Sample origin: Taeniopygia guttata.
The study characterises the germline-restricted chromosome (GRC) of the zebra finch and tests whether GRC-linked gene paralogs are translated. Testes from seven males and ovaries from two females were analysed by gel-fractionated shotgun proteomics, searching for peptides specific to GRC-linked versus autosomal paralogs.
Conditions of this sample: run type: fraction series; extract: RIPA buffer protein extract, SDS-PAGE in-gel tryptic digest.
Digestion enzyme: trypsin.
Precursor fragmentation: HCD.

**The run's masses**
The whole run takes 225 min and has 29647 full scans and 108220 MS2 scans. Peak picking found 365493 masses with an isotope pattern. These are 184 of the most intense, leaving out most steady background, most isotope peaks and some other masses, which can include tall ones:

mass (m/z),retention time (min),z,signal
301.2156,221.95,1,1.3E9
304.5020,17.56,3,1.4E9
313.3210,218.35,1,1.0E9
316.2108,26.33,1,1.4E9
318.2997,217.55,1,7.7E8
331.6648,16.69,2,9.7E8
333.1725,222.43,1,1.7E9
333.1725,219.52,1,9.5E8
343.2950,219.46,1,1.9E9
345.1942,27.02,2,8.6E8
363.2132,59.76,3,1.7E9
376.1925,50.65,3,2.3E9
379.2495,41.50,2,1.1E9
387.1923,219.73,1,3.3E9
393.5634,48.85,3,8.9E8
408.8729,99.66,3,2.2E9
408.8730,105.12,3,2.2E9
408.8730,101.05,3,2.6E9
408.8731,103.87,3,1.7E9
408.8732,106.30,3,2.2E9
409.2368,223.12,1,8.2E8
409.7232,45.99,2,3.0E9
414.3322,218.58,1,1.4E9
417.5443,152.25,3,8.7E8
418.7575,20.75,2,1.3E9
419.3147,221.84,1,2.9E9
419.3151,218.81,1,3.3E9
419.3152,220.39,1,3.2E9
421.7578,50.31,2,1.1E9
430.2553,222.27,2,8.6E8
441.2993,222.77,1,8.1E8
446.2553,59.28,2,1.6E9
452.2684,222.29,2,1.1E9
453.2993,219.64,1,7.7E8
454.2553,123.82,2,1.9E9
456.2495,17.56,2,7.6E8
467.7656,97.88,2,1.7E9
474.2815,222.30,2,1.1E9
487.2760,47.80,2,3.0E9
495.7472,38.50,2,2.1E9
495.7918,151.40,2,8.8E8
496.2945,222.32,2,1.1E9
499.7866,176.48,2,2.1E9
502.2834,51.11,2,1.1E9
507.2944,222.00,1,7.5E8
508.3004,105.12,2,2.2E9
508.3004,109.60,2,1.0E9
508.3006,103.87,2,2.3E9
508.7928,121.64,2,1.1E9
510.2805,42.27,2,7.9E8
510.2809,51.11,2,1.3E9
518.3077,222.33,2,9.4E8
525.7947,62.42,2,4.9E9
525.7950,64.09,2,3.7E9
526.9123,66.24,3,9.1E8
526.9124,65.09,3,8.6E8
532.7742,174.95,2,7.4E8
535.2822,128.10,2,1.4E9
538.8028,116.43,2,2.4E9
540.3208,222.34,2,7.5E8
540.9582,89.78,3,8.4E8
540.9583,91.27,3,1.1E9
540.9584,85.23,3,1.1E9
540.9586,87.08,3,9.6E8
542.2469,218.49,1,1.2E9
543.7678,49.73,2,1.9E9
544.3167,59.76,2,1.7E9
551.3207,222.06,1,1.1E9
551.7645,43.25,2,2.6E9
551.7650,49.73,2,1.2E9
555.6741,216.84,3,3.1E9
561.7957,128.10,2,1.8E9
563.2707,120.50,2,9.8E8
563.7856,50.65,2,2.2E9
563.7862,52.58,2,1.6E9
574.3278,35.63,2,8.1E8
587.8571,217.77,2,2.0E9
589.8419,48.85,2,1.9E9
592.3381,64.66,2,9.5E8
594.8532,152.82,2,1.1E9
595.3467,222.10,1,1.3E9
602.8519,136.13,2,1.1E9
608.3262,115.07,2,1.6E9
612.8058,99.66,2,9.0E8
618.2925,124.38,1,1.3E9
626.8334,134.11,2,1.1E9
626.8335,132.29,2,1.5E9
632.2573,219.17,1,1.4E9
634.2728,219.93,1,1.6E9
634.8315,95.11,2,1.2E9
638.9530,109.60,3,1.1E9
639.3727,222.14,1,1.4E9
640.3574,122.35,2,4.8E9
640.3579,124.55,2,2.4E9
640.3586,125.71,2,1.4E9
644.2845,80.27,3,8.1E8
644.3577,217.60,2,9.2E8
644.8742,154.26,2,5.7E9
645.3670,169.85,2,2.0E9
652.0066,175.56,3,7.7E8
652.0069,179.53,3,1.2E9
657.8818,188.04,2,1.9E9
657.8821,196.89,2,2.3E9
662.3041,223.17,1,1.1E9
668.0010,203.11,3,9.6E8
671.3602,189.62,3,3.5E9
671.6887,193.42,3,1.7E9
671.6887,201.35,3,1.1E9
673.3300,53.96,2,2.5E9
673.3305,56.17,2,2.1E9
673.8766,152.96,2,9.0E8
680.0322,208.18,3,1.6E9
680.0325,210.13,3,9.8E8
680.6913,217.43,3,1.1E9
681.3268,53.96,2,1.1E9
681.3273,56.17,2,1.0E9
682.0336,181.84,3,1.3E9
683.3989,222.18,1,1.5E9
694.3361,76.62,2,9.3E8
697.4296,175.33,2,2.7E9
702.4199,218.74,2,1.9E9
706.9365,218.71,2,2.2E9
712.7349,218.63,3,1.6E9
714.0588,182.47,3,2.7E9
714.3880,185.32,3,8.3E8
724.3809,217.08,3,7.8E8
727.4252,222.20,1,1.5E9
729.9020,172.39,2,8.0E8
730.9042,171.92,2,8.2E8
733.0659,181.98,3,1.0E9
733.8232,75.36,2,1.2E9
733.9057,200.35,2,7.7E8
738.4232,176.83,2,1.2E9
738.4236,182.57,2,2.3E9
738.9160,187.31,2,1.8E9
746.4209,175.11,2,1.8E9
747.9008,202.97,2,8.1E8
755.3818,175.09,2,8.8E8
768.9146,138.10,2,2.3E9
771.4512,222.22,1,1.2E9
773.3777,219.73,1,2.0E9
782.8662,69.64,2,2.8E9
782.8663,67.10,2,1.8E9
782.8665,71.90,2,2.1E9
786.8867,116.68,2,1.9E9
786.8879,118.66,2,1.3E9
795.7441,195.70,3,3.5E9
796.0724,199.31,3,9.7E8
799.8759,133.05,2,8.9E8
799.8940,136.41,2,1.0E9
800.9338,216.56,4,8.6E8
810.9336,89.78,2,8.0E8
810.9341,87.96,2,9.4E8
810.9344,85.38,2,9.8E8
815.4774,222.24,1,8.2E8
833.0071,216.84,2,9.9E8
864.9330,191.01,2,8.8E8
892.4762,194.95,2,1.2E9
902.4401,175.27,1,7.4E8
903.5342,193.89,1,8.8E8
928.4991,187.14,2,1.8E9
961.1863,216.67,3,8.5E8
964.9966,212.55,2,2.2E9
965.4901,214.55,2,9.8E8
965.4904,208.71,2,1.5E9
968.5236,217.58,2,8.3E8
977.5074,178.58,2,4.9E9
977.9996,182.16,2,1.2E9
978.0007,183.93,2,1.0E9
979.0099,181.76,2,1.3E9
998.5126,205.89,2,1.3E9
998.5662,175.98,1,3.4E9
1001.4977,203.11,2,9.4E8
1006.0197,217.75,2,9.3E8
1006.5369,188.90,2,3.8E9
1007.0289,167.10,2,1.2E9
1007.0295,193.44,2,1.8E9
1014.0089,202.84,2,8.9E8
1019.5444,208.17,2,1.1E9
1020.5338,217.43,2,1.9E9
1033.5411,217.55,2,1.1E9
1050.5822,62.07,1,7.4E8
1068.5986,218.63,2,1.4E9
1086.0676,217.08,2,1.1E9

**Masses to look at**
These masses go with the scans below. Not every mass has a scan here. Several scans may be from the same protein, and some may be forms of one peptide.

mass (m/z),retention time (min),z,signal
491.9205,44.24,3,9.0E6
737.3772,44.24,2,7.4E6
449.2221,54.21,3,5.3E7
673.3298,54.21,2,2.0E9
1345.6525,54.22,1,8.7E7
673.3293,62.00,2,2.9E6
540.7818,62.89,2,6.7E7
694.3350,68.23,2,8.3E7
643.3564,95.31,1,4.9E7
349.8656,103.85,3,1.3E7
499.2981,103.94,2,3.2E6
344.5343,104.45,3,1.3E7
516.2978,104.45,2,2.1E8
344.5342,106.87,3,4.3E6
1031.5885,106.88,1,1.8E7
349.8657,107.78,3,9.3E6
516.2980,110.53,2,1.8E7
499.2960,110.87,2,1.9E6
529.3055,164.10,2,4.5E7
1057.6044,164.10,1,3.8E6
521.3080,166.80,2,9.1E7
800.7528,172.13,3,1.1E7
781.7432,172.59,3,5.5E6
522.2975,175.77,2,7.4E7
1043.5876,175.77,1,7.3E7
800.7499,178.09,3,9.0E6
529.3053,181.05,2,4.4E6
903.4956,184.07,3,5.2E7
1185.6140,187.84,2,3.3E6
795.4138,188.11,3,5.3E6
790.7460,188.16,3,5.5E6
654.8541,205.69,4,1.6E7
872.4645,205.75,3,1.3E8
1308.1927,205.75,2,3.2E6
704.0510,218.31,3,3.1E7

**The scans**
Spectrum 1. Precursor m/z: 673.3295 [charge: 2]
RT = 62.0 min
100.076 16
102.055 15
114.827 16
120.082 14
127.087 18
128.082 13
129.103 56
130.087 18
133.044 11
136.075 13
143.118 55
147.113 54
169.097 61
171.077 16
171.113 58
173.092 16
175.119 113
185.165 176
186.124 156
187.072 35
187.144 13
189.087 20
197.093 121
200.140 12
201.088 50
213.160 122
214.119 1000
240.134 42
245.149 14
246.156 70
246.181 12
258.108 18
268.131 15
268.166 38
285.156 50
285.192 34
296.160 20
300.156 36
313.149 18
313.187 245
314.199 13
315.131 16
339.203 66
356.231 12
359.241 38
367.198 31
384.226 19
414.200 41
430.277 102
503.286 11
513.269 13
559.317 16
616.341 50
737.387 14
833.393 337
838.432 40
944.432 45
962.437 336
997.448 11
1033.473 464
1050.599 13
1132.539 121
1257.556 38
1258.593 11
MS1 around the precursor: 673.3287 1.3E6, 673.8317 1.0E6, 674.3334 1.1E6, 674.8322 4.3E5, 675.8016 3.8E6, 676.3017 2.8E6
Matches:
#1 VNVAEC(cam)GGEALAR - high, 99%
Assignments: 102.055: imm E, 133.044: imm C(cam), 143.118: int. VA-CO, 171.113: int. VA, 173.092: int. AE-CO, 175.119: y1, 186.124: a2, 187.072: int. GE, 197.093: b2-NH3, 201.088: int. AE, 214.119: b2, 246.156: y2, 258.108: int. GEA, 285.156: int. NVA, 285.192: a3, 296.160: b3-NH3, 300.156: int. VAE, 313.187: b3, 315.131: int. GGEA, 356.231: a4, 359.241: y3, 367.198: b4-NH3, 384.226: b4, 414.200: int. NVAE, 430.277: y4, 513.269: b5, 559.317: y5, 616.341: y6, 833.393: y8, 944.432: y9-H2O, 962.437: y9, 1033.473: y10, 1132.539: y11

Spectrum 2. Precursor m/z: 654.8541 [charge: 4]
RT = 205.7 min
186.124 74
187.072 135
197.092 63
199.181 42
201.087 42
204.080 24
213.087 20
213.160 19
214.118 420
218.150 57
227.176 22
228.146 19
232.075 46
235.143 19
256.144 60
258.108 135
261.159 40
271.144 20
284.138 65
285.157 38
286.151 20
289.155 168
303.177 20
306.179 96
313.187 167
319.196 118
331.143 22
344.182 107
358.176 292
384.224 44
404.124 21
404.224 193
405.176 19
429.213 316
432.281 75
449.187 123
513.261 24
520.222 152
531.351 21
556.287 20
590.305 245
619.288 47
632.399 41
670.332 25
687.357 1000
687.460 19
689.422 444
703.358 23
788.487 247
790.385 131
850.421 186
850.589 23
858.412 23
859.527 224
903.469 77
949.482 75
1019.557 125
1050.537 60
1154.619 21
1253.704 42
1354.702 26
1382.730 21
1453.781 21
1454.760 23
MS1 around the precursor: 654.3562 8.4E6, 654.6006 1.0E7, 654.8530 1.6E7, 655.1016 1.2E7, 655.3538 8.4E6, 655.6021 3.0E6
Matches:
#1 VNVAEC(cam)GGEALARLLIVYPWTQR via the M+1 peak - fairly high, 90%
Assignments: 186.124: a2, 187.072: int. GE, 197.092: b2-NH3, 199.181: int. LL-CO, 201.087: int. AE, 213.160: int. IV, 214.118: b2, 227.176: int. LL, 228.146: int. AR, 256.144: int. PW-CO, 258.108: int. GEA, 284.138: int. PW, 285.157: int. NVA, 286.151: y2-NH3, 303.177: y2, 313.187: b3, 344.182: y5²⁺, 384.224: b4, 404.124: int. EC(cam)GG, 404.224: y3, 513.261: b5, 590.305: y4, 670.332: y5-NH3, 687.357: y5, 850.421: y6, 949.482: y7

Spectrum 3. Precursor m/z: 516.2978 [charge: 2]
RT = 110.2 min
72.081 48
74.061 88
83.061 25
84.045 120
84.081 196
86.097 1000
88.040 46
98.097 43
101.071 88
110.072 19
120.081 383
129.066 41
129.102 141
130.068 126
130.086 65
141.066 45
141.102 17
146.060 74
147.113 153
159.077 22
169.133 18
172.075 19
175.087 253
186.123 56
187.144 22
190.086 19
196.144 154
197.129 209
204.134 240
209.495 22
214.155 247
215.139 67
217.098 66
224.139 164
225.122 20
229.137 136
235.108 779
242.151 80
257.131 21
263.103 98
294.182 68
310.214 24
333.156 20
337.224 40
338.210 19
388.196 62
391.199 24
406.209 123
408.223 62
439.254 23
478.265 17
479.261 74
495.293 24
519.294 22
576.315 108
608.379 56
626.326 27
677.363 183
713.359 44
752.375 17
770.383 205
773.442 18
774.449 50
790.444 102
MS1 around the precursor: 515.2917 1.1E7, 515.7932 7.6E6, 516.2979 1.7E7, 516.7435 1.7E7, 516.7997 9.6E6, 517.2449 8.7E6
Matches:
#1 QLITGLW(ox)GK - fairly high, 90%
Assignments: 74.061: imm T, 84.045: imm Q-NH3, 84.081: imm K-NH3, 86.097: imm L/I, 101.071: a1, 129.102: y1-H2O, 130.086: y1-NH3, 141.066: int. TG-H2O, 147.113: y1, 159.077: int. TG, 186.123: y2-H2O, 187.144: int. IT-CO, 197.129: int. IT-H2O, 204.134: y2, 214.155: a2, 215.139: int. IT, 224.139: b2-H2O, 225.122: b2-NH3, 242.151: b2, 337.224: b3-H2O, 338.210: b3-NH3, 388.196: y3-H2O, 406.209: y3, 439.254: b4-NH3, 495.293: b5-H2O, 519.294: y4, 576.315: y5, 608.379: b6-H2O, 677.363: y6, 790.444: y7

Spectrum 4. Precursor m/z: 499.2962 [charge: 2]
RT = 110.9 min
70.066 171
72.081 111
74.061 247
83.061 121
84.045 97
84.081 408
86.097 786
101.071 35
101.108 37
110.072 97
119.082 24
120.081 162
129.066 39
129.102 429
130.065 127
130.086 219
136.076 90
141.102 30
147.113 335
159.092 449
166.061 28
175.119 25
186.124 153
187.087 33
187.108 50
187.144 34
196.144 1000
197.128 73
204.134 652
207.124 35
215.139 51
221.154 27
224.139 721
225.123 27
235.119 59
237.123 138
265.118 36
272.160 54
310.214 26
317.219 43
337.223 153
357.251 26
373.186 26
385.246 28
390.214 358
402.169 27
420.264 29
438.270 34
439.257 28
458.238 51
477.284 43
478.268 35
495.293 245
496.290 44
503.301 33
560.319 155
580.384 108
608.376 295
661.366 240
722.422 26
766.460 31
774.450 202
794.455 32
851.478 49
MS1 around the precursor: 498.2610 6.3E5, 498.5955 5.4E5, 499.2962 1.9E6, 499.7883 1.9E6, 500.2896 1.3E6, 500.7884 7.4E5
Matches: unassigned

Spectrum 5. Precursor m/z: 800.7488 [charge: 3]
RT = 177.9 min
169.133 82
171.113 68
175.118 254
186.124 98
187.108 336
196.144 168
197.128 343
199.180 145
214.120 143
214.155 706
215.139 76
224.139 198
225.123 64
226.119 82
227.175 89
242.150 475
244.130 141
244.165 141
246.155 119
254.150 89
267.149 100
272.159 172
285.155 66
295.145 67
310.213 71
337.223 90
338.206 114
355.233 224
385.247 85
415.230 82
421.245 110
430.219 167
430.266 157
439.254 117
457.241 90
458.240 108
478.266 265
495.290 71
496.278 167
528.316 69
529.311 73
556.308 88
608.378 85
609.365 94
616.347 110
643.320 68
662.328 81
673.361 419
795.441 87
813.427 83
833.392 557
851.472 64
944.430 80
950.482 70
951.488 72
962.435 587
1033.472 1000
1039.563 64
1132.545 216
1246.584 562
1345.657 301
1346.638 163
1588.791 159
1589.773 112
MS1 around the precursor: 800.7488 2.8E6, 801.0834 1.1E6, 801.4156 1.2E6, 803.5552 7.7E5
Compared with scan 1, this peptide measures about 1054.58 Da heavier. Recurring here: scan 1's y1, y2, y8, y9, y10 and y11.
Matches:
#1 QLITGLWGK(cm)VNVAEC(cam)GGEALAR - medium, 75%
#2 anything else - very low, 25%
Assignments: 171.113: int. GL, 175.118: y1, 186.124: int. VN-CO, 197.128: int. IT-H2O, 199.180: int. LI-CO, 214.120: int. VN, 214.155: a2, 215.139: int. IT, 224.139: b2-H2O, 225.123: b2-NH3, 227.175: int. LI, 242.150: b2, 244.130: int. GK(cm), 246.155: y2, 254.150: int. ITG-H2O, 272.159: int. ITG, 285.155: int. NVA, 337.223: b3-H2O, 338.206: b3-NH3, 355.233: b3, 439.254: b4-NH3, 457.241: int. GK(cm)VN, 458.240: int. TGLW, 495.290: b5-H2O, 496.278: b5-NH3, 608.378: b6-H2O, 609.365: b6-NH3, 673.361: y7, 795.441: b7-NH3, 833.392: y8, 851.472: b8-H2O, 944.430: y9-H2O, 962.435: y9, 1033.472: y10, 1132.545: y11, 1246.584: y12, 1345.657: y13

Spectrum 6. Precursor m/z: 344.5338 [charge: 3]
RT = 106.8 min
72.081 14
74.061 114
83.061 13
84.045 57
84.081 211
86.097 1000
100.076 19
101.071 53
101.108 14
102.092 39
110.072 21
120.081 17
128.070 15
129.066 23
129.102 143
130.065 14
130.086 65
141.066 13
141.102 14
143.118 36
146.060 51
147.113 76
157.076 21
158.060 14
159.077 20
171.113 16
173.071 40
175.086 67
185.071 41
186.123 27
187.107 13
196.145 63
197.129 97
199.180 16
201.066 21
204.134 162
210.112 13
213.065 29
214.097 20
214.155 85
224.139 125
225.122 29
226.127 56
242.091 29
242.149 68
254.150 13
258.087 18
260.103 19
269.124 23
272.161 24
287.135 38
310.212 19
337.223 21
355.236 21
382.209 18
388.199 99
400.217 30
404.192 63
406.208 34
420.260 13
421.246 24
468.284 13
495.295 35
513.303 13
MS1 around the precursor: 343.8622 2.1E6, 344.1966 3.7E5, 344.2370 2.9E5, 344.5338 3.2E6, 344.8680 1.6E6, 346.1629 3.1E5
The same neutral mass as scan 3, at another charge, but 3 min earlier. Shared peaks include scan 3's b2, y1, y2 and y3.
Matches:
#1 QLITGLW(ox)GK - fairly high, 90%
Assignments: 74.061: y1²⁺, 84.045: imm Q-NH3, 84.081: imm K-NH3, 86.097: imm L/I, 101.071: a1, 101.108: imm K, 129.102: y1-H2O, 130.086: y1-NH3, 141.066: int. TG-H2O, 143.118: int. GL-CO, 147.113: y1, 159.077: int. TG, 171.113: int. GL, 186.123: y2-H2O, 187.107: y2-NH3, 204.134: y2, 214.155: a2, 224.139: b2-H2O, 225.122: b2-NH3, 242.149: b2, 254.150: int. ITG-H2O, 260.103: int. W(ox)G, 272.161: int. ITG, 337.223: b3-H2O, 355.236: b3, 388.199: y3-H2O, 406.208: y3, 495.295: b5-H2O, 513.303: b5

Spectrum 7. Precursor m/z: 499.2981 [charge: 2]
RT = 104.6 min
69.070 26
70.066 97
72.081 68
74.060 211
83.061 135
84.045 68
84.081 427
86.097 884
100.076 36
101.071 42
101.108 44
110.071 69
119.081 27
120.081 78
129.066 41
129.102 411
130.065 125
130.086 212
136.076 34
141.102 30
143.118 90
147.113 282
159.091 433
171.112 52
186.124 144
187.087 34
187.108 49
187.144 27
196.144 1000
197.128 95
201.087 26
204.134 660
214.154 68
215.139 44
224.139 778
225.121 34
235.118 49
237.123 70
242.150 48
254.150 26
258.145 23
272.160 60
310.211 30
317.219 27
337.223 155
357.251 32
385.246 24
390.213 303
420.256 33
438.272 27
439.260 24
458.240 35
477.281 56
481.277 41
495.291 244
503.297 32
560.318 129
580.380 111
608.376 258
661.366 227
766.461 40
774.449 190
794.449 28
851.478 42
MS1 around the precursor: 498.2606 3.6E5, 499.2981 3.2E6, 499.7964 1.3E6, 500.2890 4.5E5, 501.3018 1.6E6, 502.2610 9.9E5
Matches: unidentified

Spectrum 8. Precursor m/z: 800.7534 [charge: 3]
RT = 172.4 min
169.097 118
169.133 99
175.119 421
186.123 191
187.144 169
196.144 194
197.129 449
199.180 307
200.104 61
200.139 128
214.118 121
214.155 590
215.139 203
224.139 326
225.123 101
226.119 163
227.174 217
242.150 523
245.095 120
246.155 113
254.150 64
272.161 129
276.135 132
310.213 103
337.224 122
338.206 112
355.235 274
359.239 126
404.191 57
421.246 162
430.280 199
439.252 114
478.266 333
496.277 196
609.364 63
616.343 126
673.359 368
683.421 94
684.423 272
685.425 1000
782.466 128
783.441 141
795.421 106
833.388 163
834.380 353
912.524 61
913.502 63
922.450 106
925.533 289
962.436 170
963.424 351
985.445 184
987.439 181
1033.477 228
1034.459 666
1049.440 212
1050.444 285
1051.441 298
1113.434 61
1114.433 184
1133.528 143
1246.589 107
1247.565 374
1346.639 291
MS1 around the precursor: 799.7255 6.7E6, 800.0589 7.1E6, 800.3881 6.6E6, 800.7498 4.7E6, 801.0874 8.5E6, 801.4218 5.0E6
Against scan 1, this peptide measures about 1054.59 Da heavier. Recurring here: scan 1's y1, y2, y3, y4, y6, y8, y9 and y10.
Matches:
#1 QLITGLWGK(cm)VNVAEC(cam)GGEALAR - medium, 70%
#2 anything else - very low, 30%
Assignments: 175.119: y1, 214.155: a2, 224.139: b2-H2O, 225.123: b2-NH3, 242.150: b2, 246.155: y2, 254.150: int. ITG-H2O, 272.161: int. ITG, 337.224: b3-H2O, 338.206: b3-NH3, 355.235: b3, 359.239: y3, 430.280: y4, 439.252: b4-NH3, 496.277: b5-NH3, 609.364: b6-NH3, 616.343: y6, 673.359: y7, 833.388: y8, 962.436: y9, 1033.477: y10, 1246.589: y12

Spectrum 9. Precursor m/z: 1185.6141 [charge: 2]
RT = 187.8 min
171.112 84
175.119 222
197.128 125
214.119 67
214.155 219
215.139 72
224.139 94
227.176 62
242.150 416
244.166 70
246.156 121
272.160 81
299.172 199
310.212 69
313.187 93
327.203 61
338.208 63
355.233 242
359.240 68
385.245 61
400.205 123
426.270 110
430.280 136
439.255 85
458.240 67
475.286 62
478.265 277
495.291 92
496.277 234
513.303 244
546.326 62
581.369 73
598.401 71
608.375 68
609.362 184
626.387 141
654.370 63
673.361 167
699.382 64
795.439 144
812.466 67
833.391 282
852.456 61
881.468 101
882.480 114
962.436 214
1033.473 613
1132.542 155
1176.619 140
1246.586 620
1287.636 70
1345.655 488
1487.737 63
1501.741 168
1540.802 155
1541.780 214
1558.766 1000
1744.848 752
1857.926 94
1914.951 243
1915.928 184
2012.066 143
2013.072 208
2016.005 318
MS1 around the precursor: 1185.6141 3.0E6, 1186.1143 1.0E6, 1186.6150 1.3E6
Compared with scan 1, the neutral mass is about 1024.57 Da heavier. Shared peaks include scan 1's y1, y2, y3, y4, y8, y9, y10 and y11.
Matches:
#1 QLITGLWGK(fo)VNVAEC(cam)GGEALAR - fairly high, 90%
Assignments: 171.112: int. GL, 175.119: y1, 197.128: int. IT-H2O, 214.119: int. GK(fo), 214.155: a2, 215.139: int. IT, 224.139: b2-H2O, 227.176: int. LI, 242.150: b2, 246.156: y2, 272.160: int. ITG, 313.187: int. GK(fo)V, 338.208: b3-NH3, 355.233: b3, 359.240: y3, 385.245: int. LITG, 430.280: y4, 439.255: b4-NH3, 458.240: int. TGLW, 495.291: b5-H2O, 496.277: b5-NH3, 513.303: b5, 608.375: b6-H2O, 609.362: b6-NH3, 626.387: b6, 673.361: y7, 795.439: b7-NH3, 812.466: b7, 833.391: y8, 852.456: b8-NH3, 962.436: y9, 1033.473: y10, 1132.542: y11, 1176.619: prec-H2O²⁺, 1246.586: y12, 1345.655: y13, 1501.741: y14, 1558.766: y15, 1744.848: y16, 1857.926: y17, 1914.951: y18, 2016.005: y19

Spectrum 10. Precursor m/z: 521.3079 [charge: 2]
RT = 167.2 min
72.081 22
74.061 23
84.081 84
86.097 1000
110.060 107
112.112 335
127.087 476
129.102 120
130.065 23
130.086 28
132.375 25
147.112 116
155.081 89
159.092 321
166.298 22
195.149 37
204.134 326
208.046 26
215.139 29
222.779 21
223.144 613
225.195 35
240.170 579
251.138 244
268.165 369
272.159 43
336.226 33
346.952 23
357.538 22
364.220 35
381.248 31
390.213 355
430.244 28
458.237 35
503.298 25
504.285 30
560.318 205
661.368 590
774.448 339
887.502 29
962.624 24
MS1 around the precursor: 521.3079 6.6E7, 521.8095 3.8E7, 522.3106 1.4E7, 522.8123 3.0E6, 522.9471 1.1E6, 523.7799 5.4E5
Matches:
#1 (+26)-QLITGLWGK - fairly high, 85%
#2 anything else - very low, 15%
Assignments: 74.061: imm T, 84.081: imm K-NH3, 86.097: imm L/I, 127.087: a1, 129.102: y1-H2O, 130.086: y1-NH3, 147.112: y1, 155.081: b1, 159.092: imm W, 204.134: y2, 215.139: int. IT, 240.170: a2, 251.138: b2-NH3, 268.165: b2, 272.159: int. ITG, 364.220: b3-NH3, 381.248: b3, 390.213: y3, 458.237: int. TGLW, 503.298: y4, 560.318: y5, 661.368: y6, 774.448: y7

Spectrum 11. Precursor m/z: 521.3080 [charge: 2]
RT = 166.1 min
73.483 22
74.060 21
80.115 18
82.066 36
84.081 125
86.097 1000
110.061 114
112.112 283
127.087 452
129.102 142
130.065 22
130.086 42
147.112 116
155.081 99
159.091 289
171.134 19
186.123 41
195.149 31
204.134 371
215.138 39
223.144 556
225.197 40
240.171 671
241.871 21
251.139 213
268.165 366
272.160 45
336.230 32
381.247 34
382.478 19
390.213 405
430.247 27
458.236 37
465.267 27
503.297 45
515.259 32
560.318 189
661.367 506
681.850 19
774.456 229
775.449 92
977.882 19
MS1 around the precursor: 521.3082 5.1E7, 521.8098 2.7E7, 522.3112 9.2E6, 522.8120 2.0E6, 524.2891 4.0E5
The same precursor as scan 10. The peaks in common include that scan's b3, y1, y2, y3, y4, y5, y6 and y7.
Matches:
#1 (+26)-QLITGLWGK - fairly high, 85%
#2 anything else - very low, 15%
Assignments: 74.060: imm T, 84.081: imm K-NH3, 86.097: imm L/I, 127.087: a1, 129.102: y1-H2O, 130.086: y1-NH3, 147.112: y1, 155.081: b1, 159.091: imm W, 186.123: y2-H2O, 204.134: y2, 215.138: int. IT, 240.171: a2, 251.139: b2-NH3, 268.165: b2, 272.160: int. ITG, 381.247: b3, 390.213: y3, 458.236: int. TGLW, 465.267: b4-NH3, 503.297: y4, 560.318: y5, 661.367: y6, 774.456: y7

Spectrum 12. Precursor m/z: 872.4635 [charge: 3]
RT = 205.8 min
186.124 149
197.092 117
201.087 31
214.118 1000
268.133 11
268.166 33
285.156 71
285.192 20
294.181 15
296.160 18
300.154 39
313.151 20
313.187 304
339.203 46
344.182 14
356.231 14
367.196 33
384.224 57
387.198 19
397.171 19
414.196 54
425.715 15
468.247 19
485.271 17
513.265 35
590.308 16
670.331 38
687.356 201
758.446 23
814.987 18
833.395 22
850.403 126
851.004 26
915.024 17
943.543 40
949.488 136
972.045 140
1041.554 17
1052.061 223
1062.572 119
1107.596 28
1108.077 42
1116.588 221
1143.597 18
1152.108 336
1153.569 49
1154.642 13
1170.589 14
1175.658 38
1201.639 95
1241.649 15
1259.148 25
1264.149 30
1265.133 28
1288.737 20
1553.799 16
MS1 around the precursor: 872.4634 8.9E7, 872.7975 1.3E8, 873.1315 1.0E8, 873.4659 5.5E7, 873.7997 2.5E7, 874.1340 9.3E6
Compared with scan 1, the neutral mass is about 1269.72 Da heavier. Recurring here: scan 1's b2, b3, b4 and b5.
Matches:
#1 VNVAEC(cam)GGEALARLLIVYPWTQR - high, 99%
Assignments: 186.124: a2, 197.092: b2-NH3, 201.087: int. AE, 214.118: b2, 285.156: int. NVA, 285.192: a3, 296.160: b3-NH3, 300.154: int. VAE, 313.187: b3, 344.182: y5²⁺, 356.231: a4, 367.196: b4-NH3, 384.224: b4, 387.198: y3-NH3, 414.196: int. NVAE, 425.715: y6²⁺, 485.271: a5, 513.265: b5, 590.308: y4, 670.331: y5-NH3, 687.356: y5, 758.446: y12²⁺, 814.987: y13²⁺, 833.395: y6-NH3, 915.024: y15²⁺, 943.543: y16²⁺, 949.488: y7, 972.045: y17²⁺, 1052.061: y18²⁺, 1062.572: y8, 1108.077: y19-NH3²⁺, 1116.588: y19²⁺, 1143.597: y20-NH3²⁺, 1152.108: y20²⁺, 1175.658: y9, 1201.639: y21²⁺, 1288.737: y10, 1553.799: b15

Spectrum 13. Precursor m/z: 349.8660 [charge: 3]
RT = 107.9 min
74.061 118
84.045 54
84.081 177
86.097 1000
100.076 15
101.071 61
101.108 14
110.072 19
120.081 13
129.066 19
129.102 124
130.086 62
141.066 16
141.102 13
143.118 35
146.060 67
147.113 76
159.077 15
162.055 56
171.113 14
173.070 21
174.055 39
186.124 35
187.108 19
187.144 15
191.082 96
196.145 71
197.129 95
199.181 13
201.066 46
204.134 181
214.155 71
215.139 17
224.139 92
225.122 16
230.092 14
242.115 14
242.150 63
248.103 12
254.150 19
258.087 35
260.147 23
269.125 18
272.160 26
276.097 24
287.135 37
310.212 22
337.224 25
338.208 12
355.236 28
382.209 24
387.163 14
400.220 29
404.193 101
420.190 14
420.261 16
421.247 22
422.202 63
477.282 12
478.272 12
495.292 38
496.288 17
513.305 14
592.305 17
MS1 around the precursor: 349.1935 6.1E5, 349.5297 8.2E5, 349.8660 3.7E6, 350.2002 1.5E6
Relative to scan 3, the neutral mass is about 16.00 Da heavier. Recurring here: that scan's b2, y1 and y2. Moved by the same mass: scan 3's y3 to 422.202, y5 to 592.305.
Matches:
#1 QLITGLW(diox)GK - fairly high, 90%
Assignments: 74.061: y1²⁺, 84.045: imm Q-NH3, 84.081: imm K-NH3, 86.097: imm L/I, 101.071: a1, 101.108: imm K, 129.102: y1-H2O, 130.086: y1-NH3, 141.066: int. TG-H2O, 143.118: int. GL-CO, 147.113: y1, 159.077: int. TG, 171.113: int. GL, 186.124: y2-H2O, 187.108: y2-NH3, 187.144: int. IT-CO, 197.129: int. IT-H2O, 204.134: y2, 214.155: a2, 215.139: int. IT, 224.139: b2-H2O, 225.122: b2-NH3, 242.150: b2, 248.103: int. W(diox)G-CO, 254.150: int. ITG-H2O, 272.160: int. ITG, 276.097: int. W(diox)G, 337.224: b3-H2O, 338.208: b3-NH3, 355.236: b3, 404.193: y3-H2O, 422.202: y3, 495.292: b5-H2O, 513.305: b5, 592.305: y5

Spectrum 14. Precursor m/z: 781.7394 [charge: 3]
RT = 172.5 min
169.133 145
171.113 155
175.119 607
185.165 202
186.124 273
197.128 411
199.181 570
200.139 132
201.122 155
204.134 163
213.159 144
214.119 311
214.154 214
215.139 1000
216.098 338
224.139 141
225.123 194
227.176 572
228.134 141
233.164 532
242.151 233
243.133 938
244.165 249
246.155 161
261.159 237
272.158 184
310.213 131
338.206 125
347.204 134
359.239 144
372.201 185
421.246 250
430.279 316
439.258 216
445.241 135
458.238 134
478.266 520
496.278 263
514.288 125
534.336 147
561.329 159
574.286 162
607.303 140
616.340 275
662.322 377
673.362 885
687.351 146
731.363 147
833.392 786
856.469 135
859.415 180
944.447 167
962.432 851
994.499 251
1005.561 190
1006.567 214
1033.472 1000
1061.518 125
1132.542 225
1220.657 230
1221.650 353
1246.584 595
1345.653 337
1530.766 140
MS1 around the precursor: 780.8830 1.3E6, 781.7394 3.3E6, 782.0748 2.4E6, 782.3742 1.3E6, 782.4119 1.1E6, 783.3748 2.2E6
Against scan 9, this peptide measures about 27.02 Da lighter. The peaks in common include that scan's y4, y7, y8, y9, y10, y11, y12 and y13.
Matches:
#1 Q(deam)LITGLWGKVNVAEC(cam)GGEALAR - fairly high, 90%
#2 QLITGLWGKVNVAEC(cam)GGEALAR via the M+1 peak - very low, 5%
A deamidated peptide is hard to tell from a heavier isotope of the unmodified one.
Assignments, assuming the first: 171.113: int. GL, 175.119: y1, 186.124: int. GK, 199.181: int. LI-CO, 214.119: int. VN, 215.139: a2, 225.123: b2-H2O, 227.176: int. LI, 243.133: b2, 246.155: y2, 272.158: int. ITG, 338.206: b3-H2O, 359.239: y3, 372.201: int. WGK, 430.279: y4, 439.258: b4-H2O, 458.238: int. TGLW, 496.278: b5-H2O, 514.288: b5, 616.340: y6, 673.362: y7, 833.392: y8, 962.432: y9, 994.499: y19²⁺, 1033.472: y10, 1132.542: y11, 1246.584: y12, 1345.653: y13, 1530.766: y15

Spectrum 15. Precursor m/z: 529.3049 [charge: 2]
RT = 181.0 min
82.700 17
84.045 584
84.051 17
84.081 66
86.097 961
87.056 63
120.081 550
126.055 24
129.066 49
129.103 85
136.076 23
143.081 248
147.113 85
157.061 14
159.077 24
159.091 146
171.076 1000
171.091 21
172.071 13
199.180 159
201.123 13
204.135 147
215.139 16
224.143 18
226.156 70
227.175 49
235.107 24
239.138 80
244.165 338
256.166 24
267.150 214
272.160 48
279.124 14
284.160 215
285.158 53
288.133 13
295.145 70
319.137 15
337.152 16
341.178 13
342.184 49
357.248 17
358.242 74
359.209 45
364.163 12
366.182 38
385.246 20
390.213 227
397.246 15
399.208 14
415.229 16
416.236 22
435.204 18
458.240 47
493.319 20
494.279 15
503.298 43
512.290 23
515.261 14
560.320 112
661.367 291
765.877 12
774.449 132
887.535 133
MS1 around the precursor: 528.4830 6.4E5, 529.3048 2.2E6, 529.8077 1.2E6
Relative to scan 11, this peptide measures about 15.99 Da heavier. The peaks in common include scan 11's y1, y2, y3, y4, y5, y6 and y7. Shifted by that mass: scan 11's b1 to 171.076, b2 to 284.160, b3 to 397.246.
Matches:
#1 (ac)-QLITGLWGK - fairly high, 90%
Assignments: 84.045: imm Q-NH3, 84.081: imm K-NH3, 86.097: imm L/I, 129.103: y1-H2O, 143.081: a1, 147.113: y1, 159.077: int. TG, 159.091: imm W, 171.076: b1, 199.180: int. LI-CO, 204.135: y2, 215.139: int. IT, 227.175: int. LI, 256.166: a2, 272.160: int. ITG, 284.160: b2, 385.246: int. LITG, 390.213: y3, 397.246: b3, 458.240: int. TGLW, 503.298: y4, 560.320: y5, 661.367: y6, 774.449: y7, 887.535: y8

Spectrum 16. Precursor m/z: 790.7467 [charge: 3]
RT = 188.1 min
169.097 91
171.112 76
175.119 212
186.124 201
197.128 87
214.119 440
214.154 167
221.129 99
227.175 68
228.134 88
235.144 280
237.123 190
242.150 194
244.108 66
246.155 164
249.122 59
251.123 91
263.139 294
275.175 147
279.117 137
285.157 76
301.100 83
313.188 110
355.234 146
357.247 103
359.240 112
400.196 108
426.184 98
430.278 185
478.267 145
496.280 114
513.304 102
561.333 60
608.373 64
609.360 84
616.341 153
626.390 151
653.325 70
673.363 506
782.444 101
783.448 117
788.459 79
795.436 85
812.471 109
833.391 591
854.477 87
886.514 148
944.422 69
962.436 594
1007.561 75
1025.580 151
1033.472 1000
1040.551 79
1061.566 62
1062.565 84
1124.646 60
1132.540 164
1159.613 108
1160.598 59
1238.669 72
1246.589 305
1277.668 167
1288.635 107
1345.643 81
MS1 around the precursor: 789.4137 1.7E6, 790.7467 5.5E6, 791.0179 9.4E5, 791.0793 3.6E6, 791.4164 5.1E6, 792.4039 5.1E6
Same neutral mass as scan 9, in a different charge state and at about the same time. The peaks in common include that scan's y4, y7, y8, y9, y10, y11, y12 and y13.
Matches:
#1 QLITGLWGK(fo)VNVAEC(cam)GGEALAR - fairly high, 90%
Assignments: 171.112: int. GL, 175.119: y1, 186.124: int. GK(fo)-CO, 214.119: int. GK(fo), 214.154: a2, 227.175: int. LI, 242.150: b2, 244.108: int. WG, 246.155: y2, 285.157: int. NVA, 313.188: int. GK(fo)V, 355.234: b3, 359.240: y3, 400.196: int. WGK(fo), 430.278: y4, 496.280: b5-NH3, 513.304: b5, 608.373: b6-H2O, 609.360: b6-NH3, 616.341: y6, 626.390: b6, 673.363: y7, 795.436: b7-NH3, 812.471: b7, 833.391: y8, 944.422: y9-H2O, 962.436: y9, 1007.561: b9-H2O, 1025.580: b9, 1033.472: y10, 1124.646: b10, 1132.540: y11, 1246.589: y12, 1345.643: y13

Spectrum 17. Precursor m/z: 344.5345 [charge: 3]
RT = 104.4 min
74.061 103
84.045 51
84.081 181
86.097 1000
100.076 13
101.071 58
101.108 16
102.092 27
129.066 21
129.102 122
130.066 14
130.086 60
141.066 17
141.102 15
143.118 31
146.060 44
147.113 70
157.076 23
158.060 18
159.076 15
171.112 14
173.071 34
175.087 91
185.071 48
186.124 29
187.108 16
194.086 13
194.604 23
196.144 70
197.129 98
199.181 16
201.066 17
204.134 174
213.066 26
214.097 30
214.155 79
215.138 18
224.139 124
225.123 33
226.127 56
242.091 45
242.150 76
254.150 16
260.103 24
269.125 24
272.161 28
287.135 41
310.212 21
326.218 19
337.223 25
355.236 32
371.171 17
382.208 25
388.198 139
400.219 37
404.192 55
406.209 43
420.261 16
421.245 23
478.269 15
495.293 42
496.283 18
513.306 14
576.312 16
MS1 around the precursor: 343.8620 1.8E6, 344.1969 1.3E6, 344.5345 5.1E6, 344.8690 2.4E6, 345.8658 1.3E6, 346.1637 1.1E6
The same neutral mass as scan 3, at another charge, but 6 min earlier. Shared peaks include that scan's b2, y1, y2, y3 and y5.
Matches:
#1 QLITGLW(ox)GK - fairly high, 90%
Assignments: 74.061: y1²⁺, 84.045: imm Q-NH3, 84.081: imm K-NH3, 86.097: imm L/I, 101.071: a1, 101.108: imm K, 129.102: y1-H2O, 130.086: y1-NH3, 141.066: int. TG-H2O, 143.118: int. GL-CO, 147.113: y1, 159.076: int. TG, 171.112: int. GL, 186.124: y2-H2O, 187.108: y2-NH3, 197.129: int. IT-H2O, 204.134: y2, 214.155: a2, 215.138: int. IT, 224.139: b2-H2O, 225.123: b2-NH3, 242.150: b2, 254.150: int. ITG-H2O, 260.103: int. W(ox)G, 272.161: int. ITG, 337.223: b3-H2O, 355.236: b3, 388.198: y3-H2O, 406.209: y3, 495.293: b5-H2O, 496.283: b5-NH3, 513.306: b5, 576.312: y5

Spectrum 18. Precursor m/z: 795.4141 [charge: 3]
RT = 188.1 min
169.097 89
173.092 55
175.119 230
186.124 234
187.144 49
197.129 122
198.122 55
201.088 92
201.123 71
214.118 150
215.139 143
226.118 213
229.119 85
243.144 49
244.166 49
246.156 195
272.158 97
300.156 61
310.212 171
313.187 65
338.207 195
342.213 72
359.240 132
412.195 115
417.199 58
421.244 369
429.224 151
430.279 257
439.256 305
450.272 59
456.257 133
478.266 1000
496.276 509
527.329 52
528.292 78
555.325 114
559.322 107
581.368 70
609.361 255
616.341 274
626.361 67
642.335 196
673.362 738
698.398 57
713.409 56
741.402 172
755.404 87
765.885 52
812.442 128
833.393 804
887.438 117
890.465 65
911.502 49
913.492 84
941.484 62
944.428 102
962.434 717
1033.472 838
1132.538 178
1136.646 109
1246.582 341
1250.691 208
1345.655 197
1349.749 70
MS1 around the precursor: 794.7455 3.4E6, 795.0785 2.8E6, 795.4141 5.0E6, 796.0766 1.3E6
Matches:
#1 QLITGLWGK(ac)VNVAEC(cam)GGEALAR - very low, 35%
#2 anything else - medium, 65%
Assignments: 173.092: int. AE-CO, 175.119: y1, 186.124: int. VN-CO, 187.144: int. IT-CO, 197.129: int. IT-H2O, 201.088: int. AE, 214.118: int. VN, 215.139: int. IT, 246.156: y2, 272.158: int. ITG, 300.156: int. VAE, 313.187: int. VNV, 338.207: b3-NH3, 342.213: y3-NH3, 359.240: y3, 417.199: y8²⁺, 430.279: y4, 439.256: b4-NH3, 496.276: b5-NH3, 559.322: y5, 609.361: b6-NH3, 616.341: y6, 673.362: y7, 833.393: y8, 944.428: y9-H2O, 962.434: y9, 1033.472: y10, 1132.538: y11, 1246.582: y12, 1345.655: y13

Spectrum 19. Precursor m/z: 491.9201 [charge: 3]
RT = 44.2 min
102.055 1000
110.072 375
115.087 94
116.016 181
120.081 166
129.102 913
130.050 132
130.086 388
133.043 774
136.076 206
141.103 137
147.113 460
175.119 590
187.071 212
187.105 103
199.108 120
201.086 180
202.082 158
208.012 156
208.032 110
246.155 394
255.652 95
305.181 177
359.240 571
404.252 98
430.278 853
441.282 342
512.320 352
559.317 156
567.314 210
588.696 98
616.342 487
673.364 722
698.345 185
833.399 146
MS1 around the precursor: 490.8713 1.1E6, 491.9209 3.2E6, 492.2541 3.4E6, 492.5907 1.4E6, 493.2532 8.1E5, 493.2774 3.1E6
Against scan 1, this peptide measures about 128.09 Da heavier. The peaks in common include that scan's y1, y2, y3, y4, y5, y6 and y8. Moved by the same mass: that scan's b3 to 441.282 (b4 here), b4 to 512.320 (b5 here).
Matches:
#1 KVNVAEC(cam)GGEALAR - high, 99%
Assignments: 102.055: imm E, 133.043: imm C(cam), 175.119: y1, 187.071: int. GE, 201.086: int. AE, 246.155: y2, 359.240: y3, 430.278: y4, 441.282: b4, 512.320: b5, 559.317: y5, 616.342: y6, 673.364: y7, 833.399: y8

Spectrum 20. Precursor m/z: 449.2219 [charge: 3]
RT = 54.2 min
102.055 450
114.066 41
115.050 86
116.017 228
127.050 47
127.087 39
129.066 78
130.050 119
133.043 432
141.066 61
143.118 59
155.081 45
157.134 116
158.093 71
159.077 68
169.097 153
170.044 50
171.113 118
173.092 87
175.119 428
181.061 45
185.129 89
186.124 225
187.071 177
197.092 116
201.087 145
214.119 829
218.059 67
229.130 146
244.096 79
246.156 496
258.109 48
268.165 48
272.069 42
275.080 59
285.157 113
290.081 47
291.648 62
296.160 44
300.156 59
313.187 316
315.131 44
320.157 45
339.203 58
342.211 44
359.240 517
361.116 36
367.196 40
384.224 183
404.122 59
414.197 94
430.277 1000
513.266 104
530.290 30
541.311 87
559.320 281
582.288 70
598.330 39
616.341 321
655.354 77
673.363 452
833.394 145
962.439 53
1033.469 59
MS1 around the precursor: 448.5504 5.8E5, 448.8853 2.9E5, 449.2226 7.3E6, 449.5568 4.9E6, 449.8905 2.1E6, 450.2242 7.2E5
Same neutral mass as scan 1, in a different charge state, but 8 min earlier. The peaks in common include that scan's y2, y3, y4, y5, y6, y8, y9 and y10.
Matches:
#1 VNVAEC(cam)GGEALAR - high, 99%
Assignments: 102.055: imm E, 115.050: int. GG, 133.043: imm C(cam), 143.118: int. VA-CO, 157.134: int. AL-CO, 158.093: y1-NH3, 159.077: int. GE-CO, 171.113: int. VA, 173.092: int. AE-CO, 175.119: y1, 185.129: int. AL, 186.124: a2, 187.071: int. GE, 197.092: b2-NH3, 201.087: int. AE, 214.119: b2, 218.059: int. C(cam)G, 229.130: y2-NH3, 246.156: y2, 258.109: int. GEA, 272.069: int. EC(cam)-H2O, 275.080: int. C(cam)GG, 285.157: int. NVA, 290.081: int. EC(cam), 296.160: b3-NH3, 300.156: int. VAE, 313.187: b3, 315.131: int. GGEA, 342.211: y3-NH3, 359.240: y3, 361.116: int. AEC(cam), 367.196: b4-NH3, 384.224: b4, 404.122: int. EC(cam)GG, 414.197: int. NVAE, 430.277: y4, 513.266: b5, 541.311: y5-H2O, 559.320: y5, 598.330: y6-H2O, 616.341: y6, 655.354: y7-H2O, 673.363: y7, 833.394: y8, 962.439: y9, 1033.469: y10

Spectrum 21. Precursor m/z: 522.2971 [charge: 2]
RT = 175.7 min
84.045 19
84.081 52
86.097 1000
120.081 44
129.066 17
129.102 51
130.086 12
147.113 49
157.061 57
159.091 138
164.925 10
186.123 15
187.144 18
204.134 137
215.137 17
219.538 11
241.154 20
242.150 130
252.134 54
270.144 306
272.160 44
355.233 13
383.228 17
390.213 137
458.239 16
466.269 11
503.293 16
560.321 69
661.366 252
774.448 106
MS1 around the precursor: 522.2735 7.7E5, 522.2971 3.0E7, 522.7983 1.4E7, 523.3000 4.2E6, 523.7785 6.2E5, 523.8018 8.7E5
Against scan 11, this peptide measures about 1.98 Da heavier. Shared peaks include that scan's y1, y2, y3, y4, y5, y6 and y7. Moved by the same mass: scan 11's b1 to 157.061, b2 to 270.144, b3 to 383.228.
Matches:
#1 (fo)-QLITGLWGK - fairly high, 85%
#2 anything else - very low, 15%
Assignments: 84.045: imm Q-NH3, 84.081: imm K-NH3, 86.097: imm L/I, 129.066: a1, 129.102: y1-H2O, 130.086: y1-NH3, 147.113: y1, 157.061: b1, 159.091: imm W, 186.123: y2-H2O, 187.144: int. IT-CO, 204.134: y2, 215.137: int. IT, 242.150: a2, 252.134: b2-H2O, 270.144: b2, 272.160: int. ITG, 355.233: a3, 383.228: b3, 390.213: y3, 458.239: int. TGLW, 466.269: b4-H2O, 503.293: y4, 560.321: y5, 661.366: y6, 774.448: y7

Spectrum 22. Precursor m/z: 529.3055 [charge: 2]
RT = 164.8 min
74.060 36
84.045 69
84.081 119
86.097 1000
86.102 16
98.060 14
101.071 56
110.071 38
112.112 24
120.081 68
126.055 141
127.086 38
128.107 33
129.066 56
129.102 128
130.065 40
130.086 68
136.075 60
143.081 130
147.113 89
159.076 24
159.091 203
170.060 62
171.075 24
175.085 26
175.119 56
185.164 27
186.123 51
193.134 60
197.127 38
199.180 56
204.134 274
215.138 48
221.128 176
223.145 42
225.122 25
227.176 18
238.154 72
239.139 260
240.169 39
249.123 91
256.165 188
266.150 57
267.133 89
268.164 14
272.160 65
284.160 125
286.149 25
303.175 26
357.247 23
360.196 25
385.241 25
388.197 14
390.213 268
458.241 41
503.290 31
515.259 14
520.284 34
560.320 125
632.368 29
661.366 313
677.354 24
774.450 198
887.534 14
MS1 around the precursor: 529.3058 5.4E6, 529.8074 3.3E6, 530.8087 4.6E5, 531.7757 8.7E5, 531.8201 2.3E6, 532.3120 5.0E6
Same precursor as scan 15, but 16 min earlier. Recurring here: scan 15's b2, y1, y2, y3, y5, y6, y7 and y8.
Matches:
#1 (ac)-QLITGLWGK - fairly high, 85%
#2 anything else - very low, 15%
Assignments: 74.060: imm T, 84.045: imm Q-NH3, 84.081: imm K-NH3, 86.097: imm L/I, 101.071: imm Q, 129.102: y1-H2O, 130.086: y1-NH3, 143.081: a1, 147.113: y1, 159.076: int. TG, 159.091: imm W, 171.075: b1, 186.123: y2-H2O, 197.127: int. IT-H2O, 199.180: int. LI-CO, 204.134: y2, 215.138: int. IT, 227.176: int. LI, 256.165: a2, 266.150: b2-H2O, 267.133: b2-NH3, 272.160: int. ITG, 284.160: b2, 385.241: int. LITG, 390.213: y3, 458.241: int. TGLW, 560.320: y5, 661.366: y6, 774.450: y7, 887.534: y8

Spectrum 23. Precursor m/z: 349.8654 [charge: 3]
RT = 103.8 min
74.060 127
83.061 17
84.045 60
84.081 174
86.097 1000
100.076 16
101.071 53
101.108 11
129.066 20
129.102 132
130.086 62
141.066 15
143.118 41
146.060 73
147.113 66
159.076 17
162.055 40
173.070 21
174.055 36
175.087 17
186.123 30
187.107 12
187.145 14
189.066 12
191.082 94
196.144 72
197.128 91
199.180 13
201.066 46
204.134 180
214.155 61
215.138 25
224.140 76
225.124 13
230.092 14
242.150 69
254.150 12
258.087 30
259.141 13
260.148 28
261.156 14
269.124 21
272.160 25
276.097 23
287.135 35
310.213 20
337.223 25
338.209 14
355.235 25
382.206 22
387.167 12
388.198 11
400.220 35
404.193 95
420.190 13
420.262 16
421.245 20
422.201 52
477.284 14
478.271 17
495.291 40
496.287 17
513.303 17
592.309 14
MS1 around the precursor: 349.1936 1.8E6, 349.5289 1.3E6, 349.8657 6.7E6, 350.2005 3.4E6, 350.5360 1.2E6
Same precursor as scan 13, but 4 min earlier. Recurring here: that scan's b2, b3, b5, y1, y1²⁺, y2, y3 and y5.
Matches:
#1 QLITGLW(diox)GK - fairly high, 90%
Assignments: 74.060: y1²⁺, 84.045: imm Q-NH3, 84.081: imm K-NH3, 86.097: imm L/I, 101.071: a1, 101.108: imm K, 129.102: y1-H2O, 130.086: y1-NH3, 141.066: int. TG-H2O, 147.113: y1, 159.076: int. TG, 186.123: y2-H2O, 187.107: y2-NH3, 187.145: int. IT-CO, 197.128: int. IT-H2O, 204.134: y2, 214.155: a2, 215.138: int. IT, 224.140: b2-H2O, 225.124: b2-NH3, 242.150: b2, 254.150: int. ITG-H2O, 272.160: int. ITG, 276.097: int. W(diox)G, 337.223: b3-H2O, 338.209: b3-NH3, 355.235: b3, 404.193: y3-H2O, 422.201: y3, 495.291: b5-H2O, 513.303: b5, 592.309: y5

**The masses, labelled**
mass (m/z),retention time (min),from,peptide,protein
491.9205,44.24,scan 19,KVNVAEC(cam)GGEALAR,Hemoglobin subunit beta (B5G106) (or a close relative)
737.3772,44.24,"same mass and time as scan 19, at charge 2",KVNVAEC(cam)GGEALAR,Hemoglobin subunit beta (B5G106) (or a close relative)
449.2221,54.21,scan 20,VNVAEC(cam)GGEALAR,Hemoglobin subunit beta (B5G106) (or a close relative)
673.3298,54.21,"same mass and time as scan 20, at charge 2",VNVAEC(cam)GGEALAR,Hemoglobin subunit beta (B5G106) (or a close relative)
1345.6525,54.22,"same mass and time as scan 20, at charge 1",VNVAEC(cam)GGEALAR,Hemoglobin subunit beta (B5G106) (or a close relative)
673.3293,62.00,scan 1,VNVAEC(cam)GGEALAR,Hemoglobin subunit beta (B5G106) (or a close relative)
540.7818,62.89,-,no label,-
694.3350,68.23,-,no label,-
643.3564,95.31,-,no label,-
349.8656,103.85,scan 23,QLITGLW(diox)GK,Hemoglobin subunit beta (B5G106) (or a close relative)
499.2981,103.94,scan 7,no label,-
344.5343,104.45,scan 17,QLITGLW(ox)GK,Hemoglobin subunit beta (B5G106) (or a close relative)
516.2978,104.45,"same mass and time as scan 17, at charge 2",QLITGLW(ox)GK,Hemoglobin subunit beta (B5G106) (or a close relative)
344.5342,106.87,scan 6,QLITGLW(ox)GK,Hemoglobin subunit beta (B5G106) (or a close relative)
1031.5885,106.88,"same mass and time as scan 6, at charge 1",QLITGLW(ox)GK,Hemoglobin subunit beta (B5G106) (or a close relative)
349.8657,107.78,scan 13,QLITGLW(diox)GK,Hemoglobin subunit beta (B5G106) (or a close relative)
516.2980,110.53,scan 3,QLITGLW(ox)GK,Hemoglobin subunit beta (B5G106) (or a close relative)
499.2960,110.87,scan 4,no label,-
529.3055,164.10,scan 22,(ac)-QLITGLWGK,Hemoglobin subunit beta (B5G106) (or a close relative)
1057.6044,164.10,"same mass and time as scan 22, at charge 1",(ac)-QLITGLWGK,Hemoglobin subunit beta (B5G106) (or a close relative)
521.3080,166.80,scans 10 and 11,(+26)-QLITGLWGK,Hemoglobin subunit beta (B5G106) (or a close relative)
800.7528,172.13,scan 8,QLITGLWGK(cm)VNVAEC(cam)GGEALAR (uncertain),"Hemoglobin subunit beta (B5G106) (or a close relative), if the peptide is right"
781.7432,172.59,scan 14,Q(deam)LITGLWGKVNVAEC(cam)GGEALAR,Hemoglobin subunit beta (B5G106) (or a close relative)
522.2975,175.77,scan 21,(fo)-QLITGLWGK,Hemoglobin subunit beta (B5G106) (or a close relative)
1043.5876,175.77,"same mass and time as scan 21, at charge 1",(fo)-QLITGLWGK,Hemoglobin subunit beta (B5G106) (or a close relative)
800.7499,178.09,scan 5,QLITGLWGK(cm)VNVAEC(cam)GGEALAR (uncertain),"Hemoglobin subunit beta (B5G106) (or a close relative), if the peptide is right"
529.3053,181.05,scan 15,(ac)-QLITGLWGK,Hemoglobin subunit beta (B5G106) (or a close relative)
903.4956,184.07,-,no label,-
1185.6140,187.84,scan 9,QLITGLWGK(fo)VNVAEC(cam)GGEALAR,Hemoglobin subunit beta (B5G106) (or a close relative)
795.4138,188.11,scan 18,QLITGLWGK(ac)VNVAEC(cam)GGEALAR (only a guess),"Hemoglobin subunit beta (B5G106) (or a close relative), if the peptide is right"
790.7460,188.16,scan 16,QLITGLWGK(fo)VNVAEC(cam)GGEALAR,Hemoglobin subunit beta (B5G106) (or a close relative)
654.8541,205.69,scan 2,VNVAEC(cam)GGEALARLLIVYPWTQR via the M+1 peak,Hemoglobin subunit beta (B5G106) (or a close relative)
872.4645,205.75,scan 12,VNVAEC(cam)GGEALARLLIVYPWTQR,Hemoglobin subunit beta (B5G106) (or a close relative)
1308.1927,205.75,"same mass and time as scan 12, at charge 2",VNVAEC(cam)GGEALARLLIVYPWTQR,Hemoglobin subunit beta (B5G106) (or a close relative)
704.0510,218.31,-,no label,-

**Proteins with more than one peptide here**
- Scans 1, 2, 3, 6, 9, 10, 11, 12, 13, 14, 15, 16, 17, 19, 20, 21, 22 and 23: 5 peptides of Hemoglobin subunit beta (B5G106). These scans cover residues 10-41 of its 147 residues. Scans 5, 8 and 18 may belong here too.